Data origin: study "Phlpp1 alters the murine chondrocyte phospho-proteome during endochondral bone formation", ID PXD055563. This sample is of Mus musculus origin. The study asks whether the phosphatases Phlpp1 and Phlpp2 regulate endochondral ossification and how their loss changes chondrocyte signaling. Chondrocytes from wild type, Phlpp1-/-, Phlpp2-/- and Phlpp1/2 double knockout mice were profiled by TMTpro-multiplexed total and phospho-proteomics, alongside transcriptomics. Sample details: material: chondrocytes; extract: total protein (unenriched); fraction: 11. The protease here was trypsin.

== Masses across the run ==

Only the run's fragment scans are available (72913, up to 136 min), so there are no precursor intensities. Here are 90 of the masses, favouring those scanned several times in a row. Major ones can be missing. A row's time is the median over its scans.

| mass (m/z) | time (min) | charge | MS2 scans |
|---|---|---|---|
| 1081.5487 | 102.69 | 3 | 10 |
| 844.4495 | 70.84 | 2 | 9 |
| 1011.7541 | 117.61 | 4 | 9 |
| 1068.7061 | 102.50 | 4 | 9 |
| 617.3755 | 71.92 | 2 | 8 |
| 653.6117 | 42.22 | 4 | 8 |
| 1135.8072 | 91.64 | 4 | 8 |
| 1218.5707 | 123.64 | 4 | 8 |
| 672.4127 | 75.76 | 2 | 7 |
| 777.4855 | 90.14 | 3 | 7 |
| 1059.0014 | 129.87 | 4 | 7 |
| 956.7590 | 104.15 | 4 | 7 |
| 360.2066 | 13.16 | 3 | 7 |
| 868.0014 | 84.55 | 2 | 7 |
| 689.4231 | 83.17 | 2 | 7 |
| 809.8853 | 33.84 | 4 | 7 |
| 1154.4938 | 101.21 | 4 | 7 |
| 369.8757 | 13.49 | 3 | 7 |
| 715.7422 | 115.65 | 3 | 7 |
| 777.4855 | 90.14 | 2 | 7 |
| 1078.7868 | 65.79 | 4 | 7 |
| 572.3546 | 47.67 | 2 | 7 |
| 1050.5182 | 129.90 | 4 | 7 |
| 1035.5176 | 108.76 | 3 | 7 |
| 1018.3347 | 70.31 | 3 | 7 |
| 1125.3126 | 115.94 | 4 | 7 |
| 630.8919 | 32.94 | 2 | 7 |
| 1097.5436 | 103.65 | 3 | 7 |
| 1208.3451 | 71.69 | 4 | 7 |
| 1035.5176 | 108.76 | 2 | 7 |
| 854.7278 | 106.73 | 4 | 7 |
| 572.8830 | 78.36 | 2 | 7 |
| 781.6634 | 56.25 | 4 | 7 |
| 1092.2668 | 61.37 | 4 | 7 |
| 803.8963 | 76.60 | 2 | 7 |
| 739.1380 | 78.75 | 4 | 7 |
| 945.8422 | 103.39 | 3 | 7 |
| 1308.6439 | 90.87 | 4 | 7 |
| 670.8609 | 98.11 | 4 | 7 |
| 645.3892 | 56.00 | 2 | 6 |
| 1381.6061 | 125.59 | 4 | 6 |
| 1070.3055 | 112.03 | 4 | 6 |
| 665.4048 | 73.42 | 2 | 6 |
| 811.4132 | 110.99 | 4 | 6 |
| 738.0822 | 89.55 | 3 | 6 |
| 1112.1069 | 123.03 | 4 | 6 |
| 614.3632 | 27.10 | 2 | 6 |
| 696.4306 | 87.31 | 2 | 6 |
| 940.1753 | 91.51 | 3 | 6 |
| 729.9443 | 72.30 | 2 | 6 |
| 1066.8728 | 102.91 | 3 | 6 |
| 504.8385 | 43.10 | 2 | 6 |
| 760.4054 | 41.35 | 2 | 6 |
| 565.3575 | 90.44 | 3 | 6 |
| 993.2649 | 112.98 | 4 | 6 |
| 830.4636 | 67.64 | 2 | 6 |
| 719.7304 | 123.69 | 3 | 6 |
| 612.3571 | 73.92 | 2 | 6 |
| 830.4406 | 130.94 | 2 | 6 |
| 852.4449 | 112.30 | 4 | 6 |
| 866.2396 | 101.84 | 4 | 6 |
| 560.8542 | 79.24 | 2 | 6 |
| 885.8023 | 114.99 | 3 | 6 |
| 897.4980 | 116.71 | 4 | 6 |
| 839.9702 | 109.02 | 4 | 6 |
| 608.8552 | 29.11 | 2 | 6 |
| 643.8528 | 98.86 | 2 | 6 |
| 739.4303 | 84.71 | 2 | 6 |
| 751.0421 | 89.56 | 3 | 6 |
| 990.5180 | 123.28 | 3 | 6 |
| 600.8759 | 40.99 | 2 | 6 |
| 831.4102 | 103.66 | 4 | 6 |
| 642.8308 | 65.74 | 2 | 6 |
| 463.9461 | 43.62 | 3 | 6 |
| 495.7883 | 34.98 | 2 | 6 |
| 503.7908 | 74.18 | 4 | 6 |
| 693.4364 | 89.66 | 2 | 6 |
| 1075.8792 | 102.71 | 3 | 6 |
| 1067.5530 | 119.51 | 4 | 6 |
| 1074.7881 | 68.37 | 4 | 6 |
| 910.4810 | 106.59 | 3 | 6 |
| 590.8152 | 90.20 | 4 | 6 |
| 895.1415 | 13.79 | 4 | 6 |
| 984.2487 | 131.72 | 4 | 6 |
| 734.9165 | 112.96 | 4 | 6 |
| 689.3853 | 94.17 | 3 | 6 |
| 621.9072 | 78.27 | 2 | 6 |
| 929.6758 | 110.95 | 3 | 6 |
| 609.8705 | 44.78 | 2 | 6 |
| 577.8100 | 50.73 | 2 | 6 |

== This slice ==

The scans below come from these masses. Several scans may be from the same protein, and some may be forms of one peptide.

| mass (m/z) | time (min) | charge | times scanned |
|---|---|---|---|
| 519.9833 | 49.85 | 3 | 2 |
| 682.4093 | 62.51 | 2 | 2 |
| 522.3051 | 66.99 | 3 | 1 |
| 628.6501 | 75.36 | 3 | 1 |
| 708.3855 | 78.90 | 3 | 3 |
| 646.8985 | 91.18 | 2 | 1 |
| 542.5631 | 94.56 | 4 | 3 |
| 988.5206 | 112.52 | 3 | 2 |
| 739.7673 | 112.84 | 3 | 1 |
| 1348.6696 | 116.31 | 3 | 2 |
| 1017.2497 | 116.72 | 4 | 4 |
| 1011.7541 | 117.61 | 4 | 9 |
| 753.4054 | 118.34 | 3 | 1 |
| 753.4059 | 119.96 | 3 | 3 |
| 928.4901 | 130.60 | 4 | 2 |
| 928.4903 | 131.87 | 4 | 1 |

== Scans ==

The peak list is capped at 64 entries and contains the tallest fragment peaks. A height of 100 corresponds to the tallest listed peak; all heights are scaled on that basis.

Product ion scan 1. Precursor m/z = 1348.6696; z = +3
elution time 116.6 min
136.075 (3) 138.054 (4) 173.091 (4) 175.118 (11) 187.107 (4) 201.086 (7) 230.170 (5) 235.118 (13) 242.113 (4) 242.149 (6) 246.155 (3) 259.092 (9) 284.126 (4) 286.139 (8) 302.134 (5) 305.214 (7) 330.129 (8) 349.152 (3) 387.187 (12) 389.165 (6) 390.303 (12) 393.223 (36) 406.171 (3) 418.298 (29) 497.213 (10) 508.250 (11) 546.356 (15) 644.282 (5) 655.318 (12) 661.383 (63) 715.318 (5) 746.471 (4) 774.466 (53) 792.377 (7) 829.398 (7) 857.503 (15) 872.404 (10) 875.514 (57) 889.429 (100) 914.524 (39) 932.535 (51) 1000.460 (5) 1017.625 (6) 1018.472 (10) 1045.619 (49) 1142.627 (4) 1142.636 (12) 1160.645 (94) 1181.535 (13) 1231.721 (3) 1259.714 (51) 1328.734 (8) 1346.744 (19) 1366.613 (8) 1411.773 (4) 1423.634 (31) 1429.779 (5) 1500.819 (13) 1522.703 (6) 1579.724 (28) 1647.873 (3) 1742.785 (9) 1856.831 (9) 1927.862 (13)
Proposed peptide: [+304.2071]-IQDLTGLDVSTAEELQVANYGVGGQYEPHFDFAR (confidence 99%)
Source protein: Prolyl 4-hydroxylase subunit alpha-1 (P4ha1, Q60715)
Marked peaks:
175.118 y1
246.155 y2
393.223 y3
508.250 y4
655.318 y5
792.377 y6
889.429 y7
1018.472 y8
1181.535 y9
1366.613 y11
1423.634 y12
1522.703 y13
1579.724 y14
1742.785 y15
1856.831 y16
1927.862 y17
418.298 b1
546.356 b2
661.383 b3
774.466 b4
875.514 b5
932.535 b6
1045.619 b7
1160.645 b8
1259.714 b9
1346.744 b10
1647.873 b13
872.404 y7-NH3
1000.460 y8-H2O
857.503 b5-H2O
914.524 b6-H2O
1142.636 b8-H2O
1328.734 b10-H2O
1429.779 b11-H2O
1500.819 b12-H2O
390.303 a1
746.471 a4
1017.625 a7
1231.721 a9
173.091 internal TA
187.107 internal VS
201.086 internal AE
235.118 internal PH
242.149 internal LQ
259.092 internal EE
284.126 internal DVS-H2O
286.139 internal GLD
302.134 internal DVS
330.129 internal AEE
349.152 internal ANY
387.187 internal DLTG
389.165 internal STAE
406.171 internal ANYG
497.213 internal PHFD
644.282 internal PHFDF
715.318 internal PHFDFA
136.075 immonium Y
305.214 intact tag

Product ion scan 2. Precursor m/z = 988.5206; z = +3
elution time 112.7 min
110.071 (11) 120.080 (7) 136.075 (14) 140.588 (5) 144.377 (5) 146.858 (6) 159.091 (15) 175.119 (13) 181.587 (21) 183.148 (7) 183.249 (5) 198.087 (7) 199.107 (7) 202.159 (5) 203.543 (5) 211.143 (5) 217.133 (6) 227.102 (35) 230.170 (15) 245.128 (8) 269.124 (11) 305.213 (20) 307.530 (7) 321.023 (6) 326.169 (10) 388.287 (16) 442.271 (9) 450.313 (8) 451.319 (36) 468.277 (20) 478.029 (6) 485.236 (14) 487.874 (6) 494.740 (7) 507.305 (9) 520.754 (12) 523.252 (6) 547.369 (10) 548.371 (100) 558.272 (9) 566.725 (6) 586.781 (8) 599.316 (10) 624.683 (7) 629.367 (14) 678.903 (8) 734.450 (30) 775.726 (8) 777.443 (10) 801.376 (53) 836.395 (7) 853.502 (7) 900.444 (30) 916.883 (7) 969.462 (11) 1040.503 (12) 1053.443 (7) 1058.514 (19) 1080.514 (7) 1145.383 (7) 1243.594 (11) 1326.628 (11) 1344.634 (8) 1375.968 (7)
Proposed peptide: [+304.2071]-YMSDVSAGGATVFPEVGASVWPK[+304.2071] (confidence 90%)
Source protein: Prolyl 4-hydroxylase subunit alpha-1 (P4ha1, Q60715)
Marked peaks:
451.319 y1
548.371 y2
734.450 y3
468.277 b1
599.316 b2
801.376 b4
900.444 b5
1058.514 b7
1243.594 b10
1344.634 b11
969.462 b6-H2O
1040.503 b7-H2O
1326.628 b11-H2O
199.107 internal PE-CO
217.133 internal FP-CO
227.102 internal PE
245.128 internal FP
326.169 internal PEV
120.080 immonium F
136.075 immonium Y
159.091 immonium W
305.213 intact tag

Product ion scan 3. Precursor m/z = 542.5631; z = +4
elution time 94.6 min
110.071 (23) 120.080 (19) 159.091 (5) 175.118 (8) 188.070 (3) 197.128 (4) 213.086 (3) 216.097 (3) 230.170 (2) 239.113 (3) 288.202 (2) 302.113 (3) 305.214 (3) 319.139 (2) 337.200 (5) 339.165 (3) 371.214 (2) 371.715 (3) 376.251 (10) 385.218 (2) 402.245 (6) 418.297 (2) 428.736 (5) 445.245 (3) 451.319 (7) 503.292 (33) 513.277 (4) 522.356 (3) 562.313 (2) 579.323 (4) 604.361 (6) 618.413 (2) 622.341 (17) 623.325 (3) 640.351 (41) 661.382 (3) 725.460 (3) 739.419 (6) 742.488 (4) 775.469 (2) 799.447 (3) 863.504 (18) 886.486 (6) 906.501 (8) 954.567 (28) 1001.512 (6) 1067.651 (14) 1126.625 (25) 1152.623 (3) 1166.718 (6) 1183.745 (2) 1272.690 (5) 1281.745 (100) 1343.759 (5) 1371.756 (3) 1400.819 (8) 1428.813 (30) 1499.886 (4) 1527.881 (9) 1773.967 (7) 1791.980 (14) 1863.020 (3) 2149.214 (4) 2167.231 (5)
Proposed peptide: [+304.2071]-APIRPDIVN[+0.9840]FVHTNLR (confidence 99%)
Source protein: Large ribosomal subunit protein uL4 (Rpl4, Q9D8E6)
Marked peaks:
175.118 y1
288.202 y2
402.245 y3
503.292 y4
640.351 y5
739.419 y6
886.486 y7
1001.512 y8
1791.980 y15
376.251 b1
742.488 b4
954.567 b6
1067.651 b7
1166.718 b8
1281.745 b9
1428.813 b10
1527.881 b11
385.218 y3-NH3
622.341 y5-H2O
623.325 y5-NH3
1773.967 y15-H2O
725.460 b4-NH3
1863.020 b14-NH3
1400.819 a10
1499.886 a11
2167.231 parent
213.086 internal PD
216.097 internal TN
239.113 internal HT
579.323 internal PIRPD
110.071 immonium H
120.080 immonium F
305.214 intact tag

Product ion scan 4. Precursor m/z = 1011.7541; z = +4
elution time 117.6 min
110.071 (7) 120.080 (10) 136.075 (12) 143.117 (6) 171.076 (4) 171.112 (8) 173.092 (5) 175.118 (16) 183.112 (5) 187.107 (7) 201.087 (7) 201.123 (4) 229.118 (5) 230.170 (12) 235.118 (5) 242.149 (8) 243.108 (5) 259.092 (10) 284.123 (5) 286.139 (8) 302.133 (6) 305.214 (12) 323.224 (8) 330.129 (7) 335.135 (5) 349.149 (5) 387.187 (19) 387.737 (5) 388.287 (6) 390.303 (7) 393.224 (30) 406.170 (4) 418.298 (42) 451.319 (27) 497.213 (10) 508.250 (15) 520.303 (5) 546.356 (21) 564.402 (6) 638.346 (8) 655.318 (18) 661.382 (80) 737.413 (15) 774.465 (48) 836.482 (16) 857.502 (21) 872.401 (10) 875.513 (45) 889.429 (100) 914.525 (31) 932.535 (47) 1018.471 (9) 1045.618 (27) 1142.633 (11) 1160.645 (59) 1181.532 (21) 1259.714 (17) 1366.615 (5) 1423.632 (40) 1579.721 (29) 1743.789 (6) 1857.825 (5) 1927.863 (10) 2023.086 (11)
The same neutral mass as scan 1, in a different charge state. The peaks in common include scan 1's y5, y7, y8, y9, y11, y12, y14 and y17.
Proposed peptide: [+304.2071]-IQDLTGLDVSTAEELQVANYGVGGQYEPHFDFAR (confidence 99%)
Source protein: Prolyl 4-hydroxylase subunit alpha-1 (P4ha1, Q60715)
Marked peaks:
175.118 y1
393.224 y3
508.250 y4
655.318 y5
889.429 y7
1018.471 y8
1181.532 y9
1366.615 y11
1423.632 y12
1579.721 y14
1927.863 y17
418.298 b1
546.356 b2
661.382 b3
774.465 b4
875.513 b5
932.535 b6
1045.618 b7
1160.645 b8
1259.714 b9
872.401 y7-NH3
857.502 b5-H2O
914.525 b6-H2O
1142.633 b8-H2O
390.303 a1
143.117 internal GL-CO
171.112 internal GL
173.092 internal TA
187.107 internal VS
201.087 internal AE
201.123 internal DL-CO
229.118 internal DL
235.118 internal PH
242.149 internal LQ
243.108 internal GGQ
259.092 internal EE
284.123 internal DVS-H2O
286.139 internal GLD
302.133 internal DVS
330.129 internal AEE
335.135 internal NYG
349.149 internal ANY
387.187 internal DLTG
406.170 internal ANYG
497.213 internal PHFD
110.071 immonium H
120.080 immonium F
136.075 immonium Y
305.214 intact tag

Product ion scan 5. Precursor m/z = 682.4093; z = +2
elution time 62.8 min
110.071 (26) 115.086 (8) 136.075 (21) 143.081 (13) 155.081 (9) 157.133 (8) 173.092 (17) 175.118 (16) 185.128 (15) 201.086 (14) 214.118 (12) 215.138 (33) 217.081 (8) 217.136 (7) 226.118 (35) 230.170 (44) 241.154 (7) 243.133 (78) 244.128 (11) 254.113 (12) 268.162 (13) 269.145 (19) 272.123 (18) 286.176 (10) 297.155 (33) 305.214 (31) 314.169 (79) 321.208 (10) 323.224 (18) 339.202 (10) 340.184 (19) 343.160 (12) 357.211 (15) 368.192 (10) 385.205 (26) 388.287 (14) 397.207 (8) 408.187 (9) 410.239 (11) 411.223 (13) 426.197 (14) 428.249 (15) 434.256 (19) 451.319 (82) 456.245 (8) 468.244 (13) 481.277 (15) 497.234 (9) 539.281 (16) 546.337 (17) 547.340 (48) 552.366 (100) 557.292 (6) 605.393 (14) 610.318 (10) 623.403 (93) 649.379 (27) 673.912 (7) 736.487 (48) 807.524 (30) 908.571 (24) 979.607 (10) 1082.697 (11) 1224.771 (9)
Proposed peptide: LEAAATALATK[+304.2071] (confidence 99%)
Source protein: Large ribosomal subunit protein uL4 (Rpl4, Q9D8E6)
Marked peaks:
451.319 y1
552.366 y2
623.403 y3
736.487 y4
807.524 y5
908.571 y6
979.607 y7
243.133 b2
314.169 b3
385.205 b4
456.245 b5
557.292 b6
605.393 y3-H2O
539.281 b6-H2O
610.318 b7-H2O
215.138 a2
286.176 a3
357.211 a4
428.249 a5
115.086 internal AA-CO
143.081 internal AA
155.081 internal AT-H2O
157.133 internal AL-CO
173.092 internal AT
185.128 internal AL
201.086 internal EA
214.118 internal AAA
226.118 internal AAT-H2O
244.128 internal AAT
254.113 internal EAA-H2O
272.123 internal EAA
343.160 internal EAAA
305.214 intact tag

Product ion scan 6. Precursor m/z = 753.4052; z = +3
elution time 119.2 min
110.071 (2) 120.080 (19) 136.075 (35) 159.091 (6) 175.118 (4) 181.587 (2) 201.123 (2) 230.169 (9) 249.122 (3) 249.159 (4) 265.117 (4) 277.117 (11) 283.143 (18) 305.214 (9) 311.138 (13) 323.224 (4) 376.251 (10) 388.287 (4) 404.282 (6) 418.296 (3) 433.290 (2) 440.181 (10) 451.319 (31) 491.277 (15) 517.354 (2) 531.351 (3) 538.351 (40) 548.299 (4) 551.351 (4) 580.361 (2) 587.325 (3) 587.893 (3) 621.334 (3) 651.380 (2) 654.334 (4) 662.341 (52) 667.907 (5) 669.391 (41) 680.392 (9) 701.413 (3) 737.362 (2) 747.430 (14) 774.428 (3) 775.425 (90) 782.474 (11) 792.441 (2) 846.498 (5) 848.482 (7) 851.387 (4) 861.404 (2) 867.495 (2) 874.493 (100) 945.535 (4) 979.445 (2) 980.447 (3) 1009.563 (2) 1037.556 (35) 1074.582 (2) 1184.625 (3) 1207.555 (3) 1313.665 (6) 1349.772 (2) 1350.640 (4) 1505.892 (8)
Proposed peptide: [+304.2071]-AN[+0.9840]GNLVYFEYIMSK[+304.2071] (confidence 99%)
Source protein: Prolyl 4-hydroxylase subunit alpha-1 (P4ha1, Q60715)
Marked peaks:
451.319 y1
538.351 y2
669.391 y3
782.474 y4
945.535 y5
1074.582 y6
376.251 b1
491.277 b2
548.299 b3
662.341 b4
775.425 b5
874.493 b6
1037.556 b7
1184.625 b8
1313.665 b9
651.380 y3-H2O
747.430 a5
846.498 a6
1009.563 a7
249.122 internal FE-CO
277.117 internal FE
283.143 internal YF-CO
311.138 internal YF
440.181 internal YFE
120.080 immonium F
136.075 immonium Y
305.214 intact tag

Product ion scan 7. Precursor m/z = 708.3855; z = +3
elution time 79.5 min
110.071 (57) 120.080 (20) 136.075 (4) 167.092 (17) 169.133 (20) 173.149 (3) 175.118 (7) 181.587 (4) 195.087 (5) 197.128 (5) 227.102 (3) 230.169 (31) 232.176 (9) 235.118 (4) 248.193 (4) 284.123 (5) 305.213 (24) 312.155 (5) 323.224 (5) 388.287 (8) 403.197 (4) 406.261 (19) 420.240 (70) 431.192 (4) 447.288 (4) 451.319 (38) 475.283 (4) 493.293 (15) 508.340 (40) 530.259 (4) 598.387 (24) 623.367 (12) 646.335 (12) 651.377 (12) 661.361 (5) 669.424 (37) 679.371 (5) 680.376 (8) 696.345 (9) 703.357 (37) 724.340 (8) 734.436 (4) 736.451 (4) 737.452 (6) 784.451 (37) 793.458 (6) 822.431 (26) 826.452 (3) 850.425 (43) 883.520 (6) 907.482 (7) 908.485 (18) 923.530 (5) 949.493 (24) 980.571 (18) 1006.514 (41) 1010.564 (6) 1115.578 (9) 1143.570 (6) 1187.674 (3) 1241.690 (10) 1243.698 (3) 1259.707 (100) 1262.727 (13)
Proposed peptide: [+304.2071]-DPEGFVGHPVN[+0.9840]AFK[+304.2071] (confidence 99%)
Source protein: Prolyl 4-hydroxylase subunit alpha-1 (P4ha1, Q60715)
Marked peaks:
451.319 y1
598.387 y2
669.424 y3
784.451 y4
883.520 y5
980.571 y6
420.240 b1
646.335 b3
703.357 b4
850.425 b5
949.493 b6
1006.514 b7
1143.570 b8
822.431 a5
1115.578 a8
167.092 internal GH-CO
169.133 internal PV-CO
195.087 internal GH
197.128 internal PV
227.102 internal PE
235.118 internal HP
284.123 internal PEG
312.155 internal PVN[+0.9840]
431.192 internal PEGF
530.259 internal PEGFV
110.071 immonium H
120.080 immonium F
305.213 intact tag

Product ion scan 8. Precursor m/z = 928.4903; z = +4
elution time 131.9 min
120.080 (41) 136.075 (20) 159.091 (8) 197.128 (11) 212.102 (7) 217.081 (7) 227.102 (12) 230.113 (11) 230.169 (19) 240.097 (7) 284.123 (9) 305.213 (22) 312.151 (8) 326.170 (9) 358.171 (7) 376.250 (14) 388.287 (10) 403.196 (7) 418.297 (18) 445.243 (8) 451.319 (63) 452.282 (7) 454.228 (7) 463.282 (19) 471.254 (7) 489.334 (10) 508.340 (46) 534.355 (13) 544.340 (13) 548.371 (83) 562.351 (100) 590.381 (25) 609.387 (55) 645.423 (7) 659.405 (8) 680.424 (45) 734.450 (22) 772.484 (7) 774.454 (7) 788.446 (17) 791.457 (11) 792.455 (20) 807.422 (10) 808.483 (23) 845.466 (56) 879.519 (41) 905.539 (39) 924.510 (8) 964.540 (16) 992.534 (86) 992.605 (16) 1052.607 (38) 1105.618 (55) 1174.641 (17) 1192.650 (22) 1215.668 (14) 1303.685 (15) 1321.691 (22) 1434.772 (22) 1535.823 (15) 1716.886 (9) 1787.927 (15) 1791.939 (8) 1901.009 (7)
Proposed peptide: [+304.2071]-IATW[+15.9949]LFYMSDVSAGGATVFPEVGASVWPK[+304.2071] (confidence 40%); none of these (confidence 60%)
Source protein: Prolyl 4-hydroxylase subunit alpha-1 (P4ha1, Q60715), if the peptide is right
Marked peaks:
451.319 y1
548.371 y2
734.450 y3
418.297 b1
489.334 b2
590.381 b3
792.455 b4
905.539 b5
1052.607 b6
1215.668 b7
212.102 internal GAT-H2O
230.113 internal GAT
326.170 internal PEV
445.243 internal TVFP
454.228 internal PEVGA
120.080 immonium F
136.075 immonium Y
159.091 immonium W
305.213 intact tag

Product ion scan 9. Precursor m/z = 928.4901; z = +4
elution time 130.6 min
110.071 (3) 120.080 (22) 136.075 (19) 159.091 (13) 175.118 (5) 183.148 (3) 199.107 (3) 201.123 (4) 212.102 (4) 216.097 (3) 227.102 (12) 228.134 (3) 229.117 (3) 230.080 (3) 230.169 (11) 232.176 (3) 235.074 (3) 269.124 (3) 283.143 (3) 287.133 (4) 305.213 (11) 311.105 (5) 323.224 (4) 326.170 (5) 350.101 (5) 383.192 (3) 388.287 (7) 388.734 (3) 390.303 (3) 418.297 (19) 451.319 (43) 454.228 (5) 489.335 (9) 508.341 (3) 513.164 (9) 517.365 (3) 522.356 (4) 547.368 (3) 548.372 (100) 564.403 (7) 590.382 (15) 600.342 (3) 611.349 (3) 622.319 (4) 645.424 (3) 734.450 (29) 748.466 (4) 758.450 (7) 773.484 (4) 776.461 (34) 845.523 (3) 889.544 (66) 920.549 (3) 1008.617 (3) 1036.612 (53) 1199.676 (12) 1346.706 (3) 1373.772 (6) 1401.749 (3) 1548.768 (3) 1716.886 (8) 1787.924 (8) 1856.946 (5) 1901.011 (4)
Compared with scan 2, the neutral mass is about 747.39 Da heavier. The peaks in common include that scan's y1, y2 and y3. Moved by the same mass: that scan's b2 to 1346.706 (b8 here), b4 to 1548.768 (b10 here).
Proposed peptide: [+304.2071]-IATWLFYM[+15.9949]SDVSAGGATVFPEVGASVWPK[+304.2071] (confidence 99%)
Source protein: Prolyl 4-hydroxylase subunit alpha-1 (P4ha1, Q60715)
Marked peaks:
451.319 y1
548.372 y2
734.450 y3
920.549 y5
1373.772 y10
418.297 b1
489.335 b2
590.382 b3
776.461 b4
889.544 b5
1036.612 b6
1199.676 b7
1346.706 b8
1548.768 b10
758.450 b4-H2O
390.303 a1
748.466 a4
1008.617 a6
199.107 internal PE-CO
201.123 internal TV
216.097 internal SAG
227.102 internal PE
228.134 internal VGA
229.117 internal EV
235.074 internal M[+15.9949]S
287.133 internal GGAT
311.105 internal YM[+15.9949]
326.170 internal PEV
350.101 internal M[+15.9949]SD
383.192 internal PEVG
454.228 internal PEVGA
513.164 internal YM[+15.9949]SD
120.080 immonium F
136.075 immonium Y
159.091 immonium W
305.213 intact tag

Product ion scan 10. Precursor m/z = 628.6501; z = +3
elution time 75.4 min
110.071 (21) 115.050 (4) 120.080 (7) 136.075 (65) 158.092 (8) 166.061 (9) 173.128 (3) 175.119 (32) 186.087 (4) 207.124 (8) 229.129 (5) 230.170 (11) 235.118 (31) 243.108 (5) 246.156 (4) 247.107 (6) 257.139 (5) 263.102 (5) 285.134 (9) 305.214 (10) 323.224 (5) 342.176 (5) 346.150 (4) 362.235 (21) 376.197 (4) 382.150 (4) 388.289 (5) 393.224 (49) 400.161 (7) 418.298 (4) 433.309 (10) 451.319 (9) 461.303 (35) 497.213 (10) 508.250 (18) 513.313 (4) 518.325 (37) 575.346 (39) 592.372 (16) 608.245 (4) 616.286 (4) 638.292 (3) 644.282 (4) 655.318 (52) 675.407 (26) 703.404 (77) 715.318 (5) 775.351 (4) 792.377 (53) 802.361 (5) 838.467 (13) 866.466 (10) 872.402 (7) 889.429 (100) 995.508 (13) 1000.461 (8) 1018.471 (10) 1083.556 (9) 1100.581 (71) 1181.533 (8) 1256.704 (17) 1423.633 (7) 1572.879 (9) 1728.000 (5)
Relative to scan 1, the neutral mass is about 2160.06 Da lighter. Recurring here: that scan's y3, y4, y5, y6, y7, y8, y9 and y12.
Proposed peptide: [+304.2071]-GVGGQYEPHFDFAR (confidence 99%)
Source protein: Prolyl 4-hydroxylase subunit alpha-1 (P4ha1, Q60715)
Marked peaks:
175.119 y1
246.156 y2
393.224 y3
508.250 y4
655.318 y5
792.377 y6
889.429 y7
1018.471 y8
1181.533 y9
1423.633 y12
362.235 b1
461.303 b2
518.325 b3
575.346 b4
703.404 b5
866.466 b6
995.508 b7
158.092 y1-NH3
229.129 y2-NH3
376.197 y3-NH3
638.292 y5-NH3
775.351 y6-NH3
872.402 y7-NH3
1000.461 y8-H2O
433.309 a2
675.407 a5
838.467 a6
115.050 internal GG
186.087 internal GQ
207.124 internal PH-CO
235.118 internal PH
243.108 internal GGQ
257.139 internal HF-CO
263.102 internal FD
285.134 internal HF
342.176 internal VGGQ
400.161 internal HFD
497.213 internal PHFD
644.282 internal PHFDF
715.318 internal PHFDFA
110.071 immonium H
120.080 immonium F
136.075 immonium Y
305.214 intact tag

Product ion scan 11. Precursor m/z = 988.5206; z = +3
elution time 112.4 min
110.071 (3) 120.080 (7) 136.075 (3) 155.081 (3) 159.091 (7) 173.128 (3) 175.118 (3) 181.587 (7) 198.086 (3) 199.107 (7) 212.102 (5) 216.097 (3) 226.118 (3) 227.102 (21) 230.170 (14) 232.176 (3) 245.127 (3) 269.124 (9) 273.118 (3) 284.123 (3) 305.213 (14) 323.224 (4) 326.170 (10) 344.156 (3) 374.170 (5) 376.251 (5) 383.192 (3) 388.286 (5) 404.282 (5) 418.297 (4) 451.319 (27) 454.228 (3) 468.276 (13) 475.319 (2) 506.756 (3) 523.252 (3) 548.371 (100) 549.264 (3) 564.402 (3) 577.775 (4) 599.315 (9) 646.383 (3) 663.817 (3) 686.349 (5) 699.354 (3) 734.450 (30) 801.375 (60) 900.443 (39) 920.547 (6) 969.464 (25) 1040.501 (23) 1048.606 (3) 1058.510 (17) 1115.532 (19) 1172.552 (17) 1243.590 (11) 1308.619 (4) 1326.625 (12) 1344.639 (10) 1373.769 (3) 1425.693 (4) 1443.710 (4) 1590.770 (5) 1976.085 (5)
The same precursor as scan 2 and at about the same time. Shared peaks include that scan's b4, b5, b7, b10, b11, y1, y2 and y3.
Proposed peptide: [+304.2071]-YMSDVSAGGATVFPEVGASVWPK[+304.2071] (confidence 99%)
Source protein: Prolyl 4-hydroxylase subunit alpha-1 (P4ha1, Q60715)
Marked peaks:
451.319 y1
548.371 y2
734.450 y3
920.547 y5
1048.606 y7
1373.769 y10
468.276 b1
599.315 b2
686.349 b3
801.375 b4
900.443 b5
1058.510 b7
1115.532 b8
1172.552 b9
1243.590 b10
1344.639 b11
1443.710 b12
1590.770 b13
969.464 b6-H2O
1040.501 b7-H2O
1326.625 b11-H2O
1425.693 b12-H2O
198.086 internal SAG-H2O
199.107 internal PE-CO
216.097 internal SAG
227.102 internal PE
245.127 internal FP
273.118 internal SAGG
326.170 internal PEV
374.170 internal FPE
383.192 internal PEVG
454.228 internal PEVGA
120.080 immonium F
136.075 immonium Y
159.091 immonium W
305.213 intact tag

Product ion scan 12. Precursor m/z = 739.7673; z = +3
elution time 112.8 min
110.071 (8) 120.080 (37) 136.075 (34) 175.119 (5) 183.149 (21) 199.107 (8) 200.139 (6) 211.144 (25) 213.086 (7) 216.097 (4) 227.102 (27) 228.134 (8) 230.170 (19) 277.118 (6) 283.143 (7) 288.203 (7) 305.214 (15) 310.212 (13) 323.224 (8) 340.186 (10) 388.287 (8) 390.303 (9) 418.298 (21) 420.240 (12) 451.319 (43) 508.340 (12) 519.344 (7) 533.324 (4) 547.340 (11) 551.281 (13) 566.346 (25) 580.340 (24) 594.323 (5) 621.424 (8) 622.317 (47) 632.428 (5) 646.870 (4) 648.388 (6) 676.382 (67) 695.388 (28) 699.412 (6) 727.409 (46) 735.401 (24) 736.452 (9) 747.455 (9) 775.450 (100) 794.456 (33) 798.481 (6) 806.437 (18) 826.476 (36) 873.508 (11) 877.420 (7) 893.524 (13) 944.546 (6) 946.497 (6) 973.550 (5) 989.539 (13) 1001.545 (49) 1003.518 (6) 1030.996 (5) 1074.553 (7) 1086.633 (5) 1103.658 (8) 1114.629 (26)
Proposed peptide: [+304.2071]-IEEVPELPLVVEDK[+304.2071] (confidence 99%)
Source protein: Large ribosomal subunit protein uL4 (Rpl4, Q9D8E6)
Marked peaks:
451.319 y1
566.346 y2
695.388 y3
794.456 y4
893.524 y5
1103.658 y7
418.298 b1
547.340 b2
676.382 b3
775.450 b4
1001.545 b6
1114.629 b7
1086.633 y7-NH3
390.303 a1
519.344 a2
648.388 a3
747.455 a4
973.550 a6
183.149 internal LP-CO
199.107 internal PE-CO
211.144 internal LP
227.102 internal PE
310.212 internal PLV
340.186 internal PEL
305.214 intact tag

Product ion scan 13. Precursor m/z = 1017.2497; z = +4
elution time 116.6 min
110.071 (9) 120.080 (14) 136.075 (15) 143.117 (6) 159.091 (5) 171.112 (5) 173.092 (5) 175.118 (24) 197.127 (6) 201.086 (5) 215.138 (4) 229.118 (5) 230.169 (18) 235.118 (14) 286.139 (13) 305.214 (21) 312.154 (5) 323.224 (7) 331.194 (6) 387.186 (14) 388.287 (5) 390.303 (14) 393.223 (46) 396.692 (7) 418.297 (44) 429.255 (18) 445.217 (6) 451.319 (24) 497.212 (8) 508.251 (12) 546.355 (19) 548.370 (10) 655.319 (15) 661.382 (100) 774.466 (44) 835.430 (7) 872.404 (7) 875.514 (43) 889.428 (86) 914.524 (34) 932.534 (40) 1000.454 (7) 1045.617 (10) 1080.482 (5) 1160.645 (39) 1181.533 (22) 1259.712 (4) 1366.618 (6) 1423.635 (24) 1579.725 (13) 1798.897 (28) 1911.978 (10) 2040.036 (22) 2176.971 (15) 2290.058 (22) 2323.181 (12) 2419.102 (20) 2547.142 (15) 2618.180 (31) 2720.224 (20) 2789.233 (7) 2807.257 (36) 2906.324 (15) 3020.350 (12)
Against scan 4, the neutral mass is about 21.98 Da heavier. Shared peaks include scan 4's y3, y4, y5, y7, y9, y11, y12 and y14.
Proposed peptide: [+304.2071]-IQDLTGLDVSTAEELQVANYGVGGQYEPHFDFAR + a sodium ion in place of a proton (+21.982 Da) (site open) (confidence 90%)
Source protein: Prolyl 4-hydroxylase subunit alpha-1 (P4ha1, Q60715)
Marked peaks:
175.118 y1
393.223 y3
508.251 y4
655.319 y5
396.692 y6^2+
889.428 y7
445.217 y7^2+
1181.533 y9
1366.618 y11
1423.635 y12
1579.725 y14
2720.224 y24
2807.257 y25
2906.324 y26
418.297 b1
546.355 b2
661.382 b3
774.466 b4
875.514 b5
932.534 b6
1045.617 b7
1160.645 b8
1259.712 b9
1798.897 b14
1911.978 b15
2040.036 b16
872.404 y7-NH3
1000.454 y8-H2O
2789.233 y25-H2O
914.524 b6-H2O
390.303 a1
143.117 internal GL-CO
171.112 internal GL
173.092 internal TA
197.127 internal LT-H2O
215.138 internal LT
229.118 internal DL
235.118 internal PH
286.139 internal GLD
387.186 internal DLTG
497.212 internal PHFD
110.071 immonium H
120.080 immonium F
136.075 immonium Y
305.214 intact tag

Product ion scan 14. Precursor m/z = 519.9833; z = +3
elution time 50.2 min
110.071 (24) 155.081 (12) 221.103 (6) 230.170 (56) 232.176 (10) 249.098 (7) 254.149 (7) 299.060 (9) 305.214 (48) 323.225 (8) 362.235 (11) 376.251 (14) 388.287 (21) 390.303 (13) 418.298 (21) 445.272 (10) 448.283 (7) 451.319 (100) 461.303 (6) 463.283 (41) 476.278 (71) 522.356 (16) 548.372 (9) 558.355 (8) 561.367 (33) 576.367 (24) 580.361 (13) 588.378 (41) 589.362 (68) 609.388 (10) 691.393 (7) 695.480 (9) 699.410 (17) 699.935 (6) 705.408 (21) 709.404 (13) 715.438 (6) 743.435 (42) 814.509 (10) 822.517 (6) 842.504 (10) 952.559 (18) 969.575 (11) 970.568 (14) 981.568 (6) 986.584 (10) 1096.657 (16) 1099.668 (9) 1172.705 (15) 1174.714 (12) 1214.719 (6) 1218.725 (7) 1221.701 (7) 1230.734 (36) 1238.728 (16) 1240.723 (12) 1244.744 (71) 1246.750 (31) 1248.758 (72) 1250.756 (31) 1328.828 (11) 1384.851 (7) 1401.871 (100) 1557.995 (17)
Proposed peptide: [+304.2071]-GNLPGVQHK[+304.2071] (confidence 99%)
Source protein: Prolyl 4-hydroxylase subunit alpha-1 (P4ha1, Q60715)
Marked peaks:
451.319 y1
588.378 y2
969.575 y6
362.235 b1
476.278 b2
589.362 b3
743.435 b5
842.504 b6
970.568 b7
699.410 y3-NH3
952.559 b7-H2O
448.283 a2
561.367 a3
715.438 a5
814.509 a6
254.149 internal PGV
110.071 immonium H
305.214 intact tag

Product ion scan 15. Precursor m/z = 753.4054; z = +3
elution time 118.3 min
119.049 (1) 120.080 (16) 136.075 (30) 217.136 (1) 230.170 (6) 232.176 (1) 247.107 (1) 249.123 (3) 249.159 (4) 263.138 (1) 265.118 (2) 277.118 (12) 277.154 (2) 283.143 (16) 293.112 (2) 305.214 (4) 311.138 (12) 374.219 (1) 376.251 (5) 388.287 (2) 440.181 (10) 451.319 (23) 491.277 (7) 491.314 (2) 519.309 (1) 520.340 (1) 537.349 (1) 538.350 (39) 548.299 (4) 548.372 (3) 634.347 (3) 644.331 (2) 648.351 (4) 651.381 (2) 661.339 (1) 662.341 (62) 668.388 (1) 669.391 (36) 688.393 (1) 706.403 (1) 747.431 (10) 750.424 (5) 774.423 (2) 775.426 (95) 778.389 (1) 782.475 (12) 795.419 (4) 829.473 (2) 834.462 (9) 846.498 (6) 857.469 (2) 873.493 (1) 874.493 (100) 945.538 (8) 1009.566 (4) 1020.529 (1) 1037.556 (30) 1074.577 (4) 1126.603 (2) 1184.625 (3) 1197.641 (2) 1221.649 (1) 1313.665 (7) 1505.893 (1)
The same precursor as scan 6. The peaks in common include scan 6's b8, b9, y1, y2, y3, y4, y5 and y6.
Proposed peptide: [+304.2071]-AN[+0.9840]GNLVYFEYIMSK[+304.2071] (confidence 99%)
Source protein: Prolyl 4-hydroxylase subunit alpha-1 (P4ha1, Q60715)
Marked peaks:
451.319 y1
538.350 y2
669.391 y3
782.475 y4
945.538 y5
1074.577 y6
1221.649 y7
376.251 b1
491.277 b2
548.299 b3
662.341 b4
775.426 b5
874.493 b6
1037.556 b7
1184.625 b8
1313.665 b9
520.340 y2-H2O
651.381 y3-H2O
644.331 b4-H2O
857.469 b6-NH3
1020.529 b7-NH3
634.347 a4
747.431 a5
846.498 a6
1009.566 a7
249.123 internal FE-CO
249.159 internal YI-CO
263.138 internal VY
265.118 internal EY-CO
277.118 internal FE
277.154 internal YI
283.143 internal YF-CO
293.112 internal EY
311.138 internal YF
440.181 internal YFE
120.080 immonium F
136.075 immonium Y
305.214 intact tag

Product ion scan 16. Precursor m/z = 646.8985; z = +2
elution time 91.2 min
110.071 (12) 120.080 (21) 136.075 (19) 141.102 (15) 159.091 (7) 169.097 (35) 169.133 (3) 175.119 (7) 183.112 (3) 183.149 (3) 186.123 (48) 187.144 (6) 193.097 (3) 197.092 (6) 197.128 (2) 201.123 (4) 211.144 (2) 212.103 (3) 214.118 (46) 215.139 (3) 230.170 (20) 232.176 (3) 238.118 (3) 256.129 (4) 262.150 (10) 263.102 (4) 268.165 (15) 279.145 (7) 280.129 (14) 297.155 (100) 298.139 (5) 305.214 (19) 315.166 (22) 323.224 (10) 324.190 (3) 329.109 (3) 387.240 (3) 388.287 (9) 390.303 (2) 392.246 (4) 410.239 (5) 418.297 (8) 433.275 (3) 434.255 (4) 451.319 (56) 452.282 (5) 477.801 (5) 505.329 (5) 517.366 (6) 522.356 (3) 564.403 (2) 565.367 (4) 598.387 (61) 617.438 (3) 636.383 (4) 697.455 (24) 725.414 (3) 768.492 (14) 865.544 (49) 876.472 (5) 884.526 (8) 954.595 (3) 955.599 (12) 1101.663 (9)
Proposed peptide: NVTLPAVFK[+304.2071] (confidence 99%)
Source protein: Large ribosomal subunit protein uL4 (Rpl4, Q9D8E6)
Marked peaks:
451.319 y1
598.387 y2
697.455 y3
768.492 y4
865.544 y5
433.275 y5^2+
214.118 b2
315.166 b3
197.092 b2-NH3
297.155 b3-H2O
298.139 b3-NH3
410.239 b4-H2O
186.123 a2
141.102 internal PA-CO
169.097 internal PA
183.112 internal VT-H2O
183.149 internal LP-CO
187.144 internal TL-CO
197.128 internal TL-H2O
201.123 internal VT
211.144 internal LP
215.139 internal TL
268.165 internal PAV
120.080 immonium F
305.214 intact tag

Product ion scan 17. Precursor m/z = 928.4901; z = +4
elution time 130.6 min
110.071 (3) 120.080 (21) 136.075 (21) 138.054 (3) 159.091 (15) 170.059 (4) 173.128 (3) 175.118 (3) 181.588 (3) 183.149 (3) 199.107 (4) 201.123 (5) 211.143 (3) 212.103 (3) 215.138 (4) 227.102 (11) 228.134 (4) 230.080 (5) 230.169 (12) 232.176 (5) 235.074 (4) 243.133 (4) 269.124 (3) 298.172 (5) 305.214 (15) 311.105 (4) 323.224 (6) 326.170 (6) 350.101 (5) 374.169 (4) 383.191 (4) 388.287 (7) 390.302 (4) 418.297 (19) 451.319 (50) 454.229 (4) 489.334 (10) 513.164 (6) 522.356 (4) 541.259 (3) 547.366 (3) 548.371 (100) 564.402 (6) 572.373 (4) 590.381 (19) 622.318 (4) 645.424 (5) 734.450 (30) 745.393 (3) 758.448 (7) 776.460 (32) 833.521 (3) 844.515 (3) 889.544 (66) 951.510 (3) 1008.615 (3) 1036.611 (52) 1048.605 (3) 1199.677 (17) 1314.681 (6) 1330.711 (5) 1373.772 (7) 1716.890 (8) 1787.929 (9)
Same precursor as scan 9 and at about the same time. The peaks in common include scan 9's b4, b5, b6, b7, y1, y2, y3 and y10.
Proposed peptide: [+304.2071]-IATWLFYM[+15.9949]SDVSAGGATVFPEVGASVWPK[+304.2071] (confidence 90%)
Source protein: Prolyl 4-hydroxylase subunit alpha-1 (P4ha1, Q60715)
Marked peaks:
451.319 y1
548.371 y2
734.450 y3
833.521 y4
1048.605 y7
1373.772 y10
418.297 b1
489.334 b2
590.381 b3
776.460 b4
889.544 b5
1036.611 b6
1199.677 b7
572.373 b3-H2O
758.448 b4-H2O
390.302 a1
1008.615 a6
173.128 internal TV-CO
199.107 internal PE-CO
201.123 internal TV
227.102 internal PE
228.134 internal VGA
235.074 internal M[+15.9949]S
311.105 internal YM[+15.9949]
326.170 internal PEV
350.101 internal M[+15.9949]SD
374.169 internal FPE
383.191 internal PEVG
454.229 internal PEVGA
513.164 internal YM[+15.9949]SD
541.259 internal PEVGAS
120.080 immonium F
136.075 immonium Y
159.091 immonium W
305.214 intact tag

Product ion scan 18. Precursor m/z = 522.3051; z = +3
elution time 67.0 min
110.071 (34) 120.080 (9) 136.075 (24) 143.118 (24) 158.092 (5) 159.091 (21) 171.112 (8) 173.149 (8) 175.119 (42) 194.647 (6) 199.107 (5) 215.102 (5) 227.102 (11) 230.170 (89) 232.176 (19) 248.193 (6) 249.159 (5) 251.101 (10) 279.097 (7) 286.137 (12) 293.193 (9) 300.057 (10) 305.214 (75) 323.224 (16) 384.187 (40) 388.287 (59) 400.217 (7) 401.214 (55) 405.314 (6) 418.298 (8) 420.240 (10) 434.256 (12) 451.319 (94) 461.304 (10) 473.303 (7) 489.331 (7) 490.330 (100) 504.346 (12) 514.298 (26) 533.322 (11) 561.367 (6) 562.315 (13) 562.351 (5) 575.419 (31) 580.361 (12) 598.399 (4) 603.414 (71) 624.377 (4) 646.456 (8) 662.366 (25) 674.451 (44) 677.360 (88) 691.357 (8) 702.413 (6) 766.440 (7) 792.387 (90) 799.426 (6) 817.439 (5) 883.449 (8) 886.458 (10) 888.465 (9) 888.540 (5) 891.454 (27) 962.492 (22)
Proposed peptide: K[+304.2071]GIAVDYLPER (confidence 90%); [+304.2071]-KGIAVDYLPER (confidence 5%)
Source protein: Prolyl 4-hydroxylase subunit alpha-1 (P4ha1, Q60715)
Marked peaks, taking the likeliest candidate:
175.119 y1
401.214 y3
514.298 y4
677.360 y5
792.387 y6
891.454 y7
962.492 y8
490.330 b2
603.414 b3
674.451 b4
888.540 b6
158.092 y1-NH3
384.187 y3-NH3
473.303 b2-NH3
405.314 a1
575.419 a3
646.456 a4
143.118 internal GI-CO
171.112 internal GI
199.107 internal PE-CO
215.102 internal VD
227.102 internal PE
251.101 internal DY-CO
279.097 internal DY
286.137 internal AVD
136.075 immonium Y
305.214 intact tag

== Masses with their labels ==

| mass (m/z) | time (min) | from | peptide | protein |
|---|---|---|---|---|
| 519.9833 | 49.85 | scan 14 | [+304.2071]-GNLPGVQHK[+304.2071] | P4ha1 |
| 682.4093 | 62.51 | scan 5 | LEAAATALATK[+304.2071] | Rpl4 |
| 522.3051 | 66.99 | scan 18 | K[+304.2071]GIAVDYLPER (site uncertain) | P4ha1 |
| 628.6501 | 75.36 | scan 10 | [+304.2071]-GVGGQYEPHFDFAR | P4ha1 |
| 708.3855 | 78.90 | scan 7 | [+304.2071]-DPEGFVGHPVN[+0.9840]AFK[+304.2071] | P4ha1 |
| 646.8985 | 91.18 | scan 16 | NVTLPAVFK[+304.2071] | Rpl4 |
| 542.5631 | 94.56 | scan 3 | [+304.2071]-APIRPDIVN[+0.9840]FVHTNLR | Rpl4 |
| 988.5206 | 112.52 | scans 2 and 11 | [+304.2071]-YMSDVSAGGATVFPEVGASVWPK[+304.2071] | P4ha1 |
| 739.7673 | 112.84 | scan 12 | [+304.2071]-IEEVPELPLVVEDK[+304.2071] | Rpl4 |
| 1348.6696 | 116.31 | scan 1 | [+304.2071]-IQDLTGLDVSTAEELQVANYGVGGQYEPHFDFAR | P4ha1 |
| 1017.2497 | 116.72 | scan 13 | [+304.2071]-IQDLTGLDVSTAEELQVANYGVGGQYEPHFDFAR, carrying a sodium ion in place of a proton (+21.982 Da) at an undetermined site | P4ha1 |
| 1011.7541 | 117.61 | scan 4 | [+304.2071]-IQDLTGLDVSTAEELQVANYGVGGQYEPHFDFAR | P4ha1 |
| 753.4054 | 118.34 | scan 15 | [+304.2071]-AN[+0.9840]GNLVYFEYIMSK[+304.2071] | P4ha1 |
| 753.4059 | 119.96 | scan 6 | [+304.2071]-AN[+0.9840]GNLVYFEYIMSK[+304.2071] | P4ha1 |
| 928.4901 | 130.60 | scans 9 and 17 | [+304.2071]-IATWLFYM[+15.9949]SDVSAGGATVFPEVGASVWPK[+304.2071] | P4ha1 |
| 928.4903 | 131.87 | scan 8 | [+304.2071]-IATW[+15.9949]LFYMSDVSAGGATVFPEVGASVWPK[+304.2071] (only a guess) | P4ha1, if the peptide is right |

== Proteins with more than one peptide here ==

- Scans 1, 2, 4, 6, 7, 9, 10, 11, 13, 14, 15, 17 and 18: 8 peptides of Prolyl 4-hydroxylase subunit alpha-1 (P4ha1, Q60715). These scans cover residues 73-86, 151-159, 241-254, 276-286, 401-434 and 450-478 of its 534 residues. Scan 8 may belong here too.
- Scans 3, 5, 12 and 16: 4 peptides of Large ribosomal subunit protein uL4 (Rpl4, Q9D8E6). These scans cover residues 21-45, 144-157 and 354-364 of its 419 residues.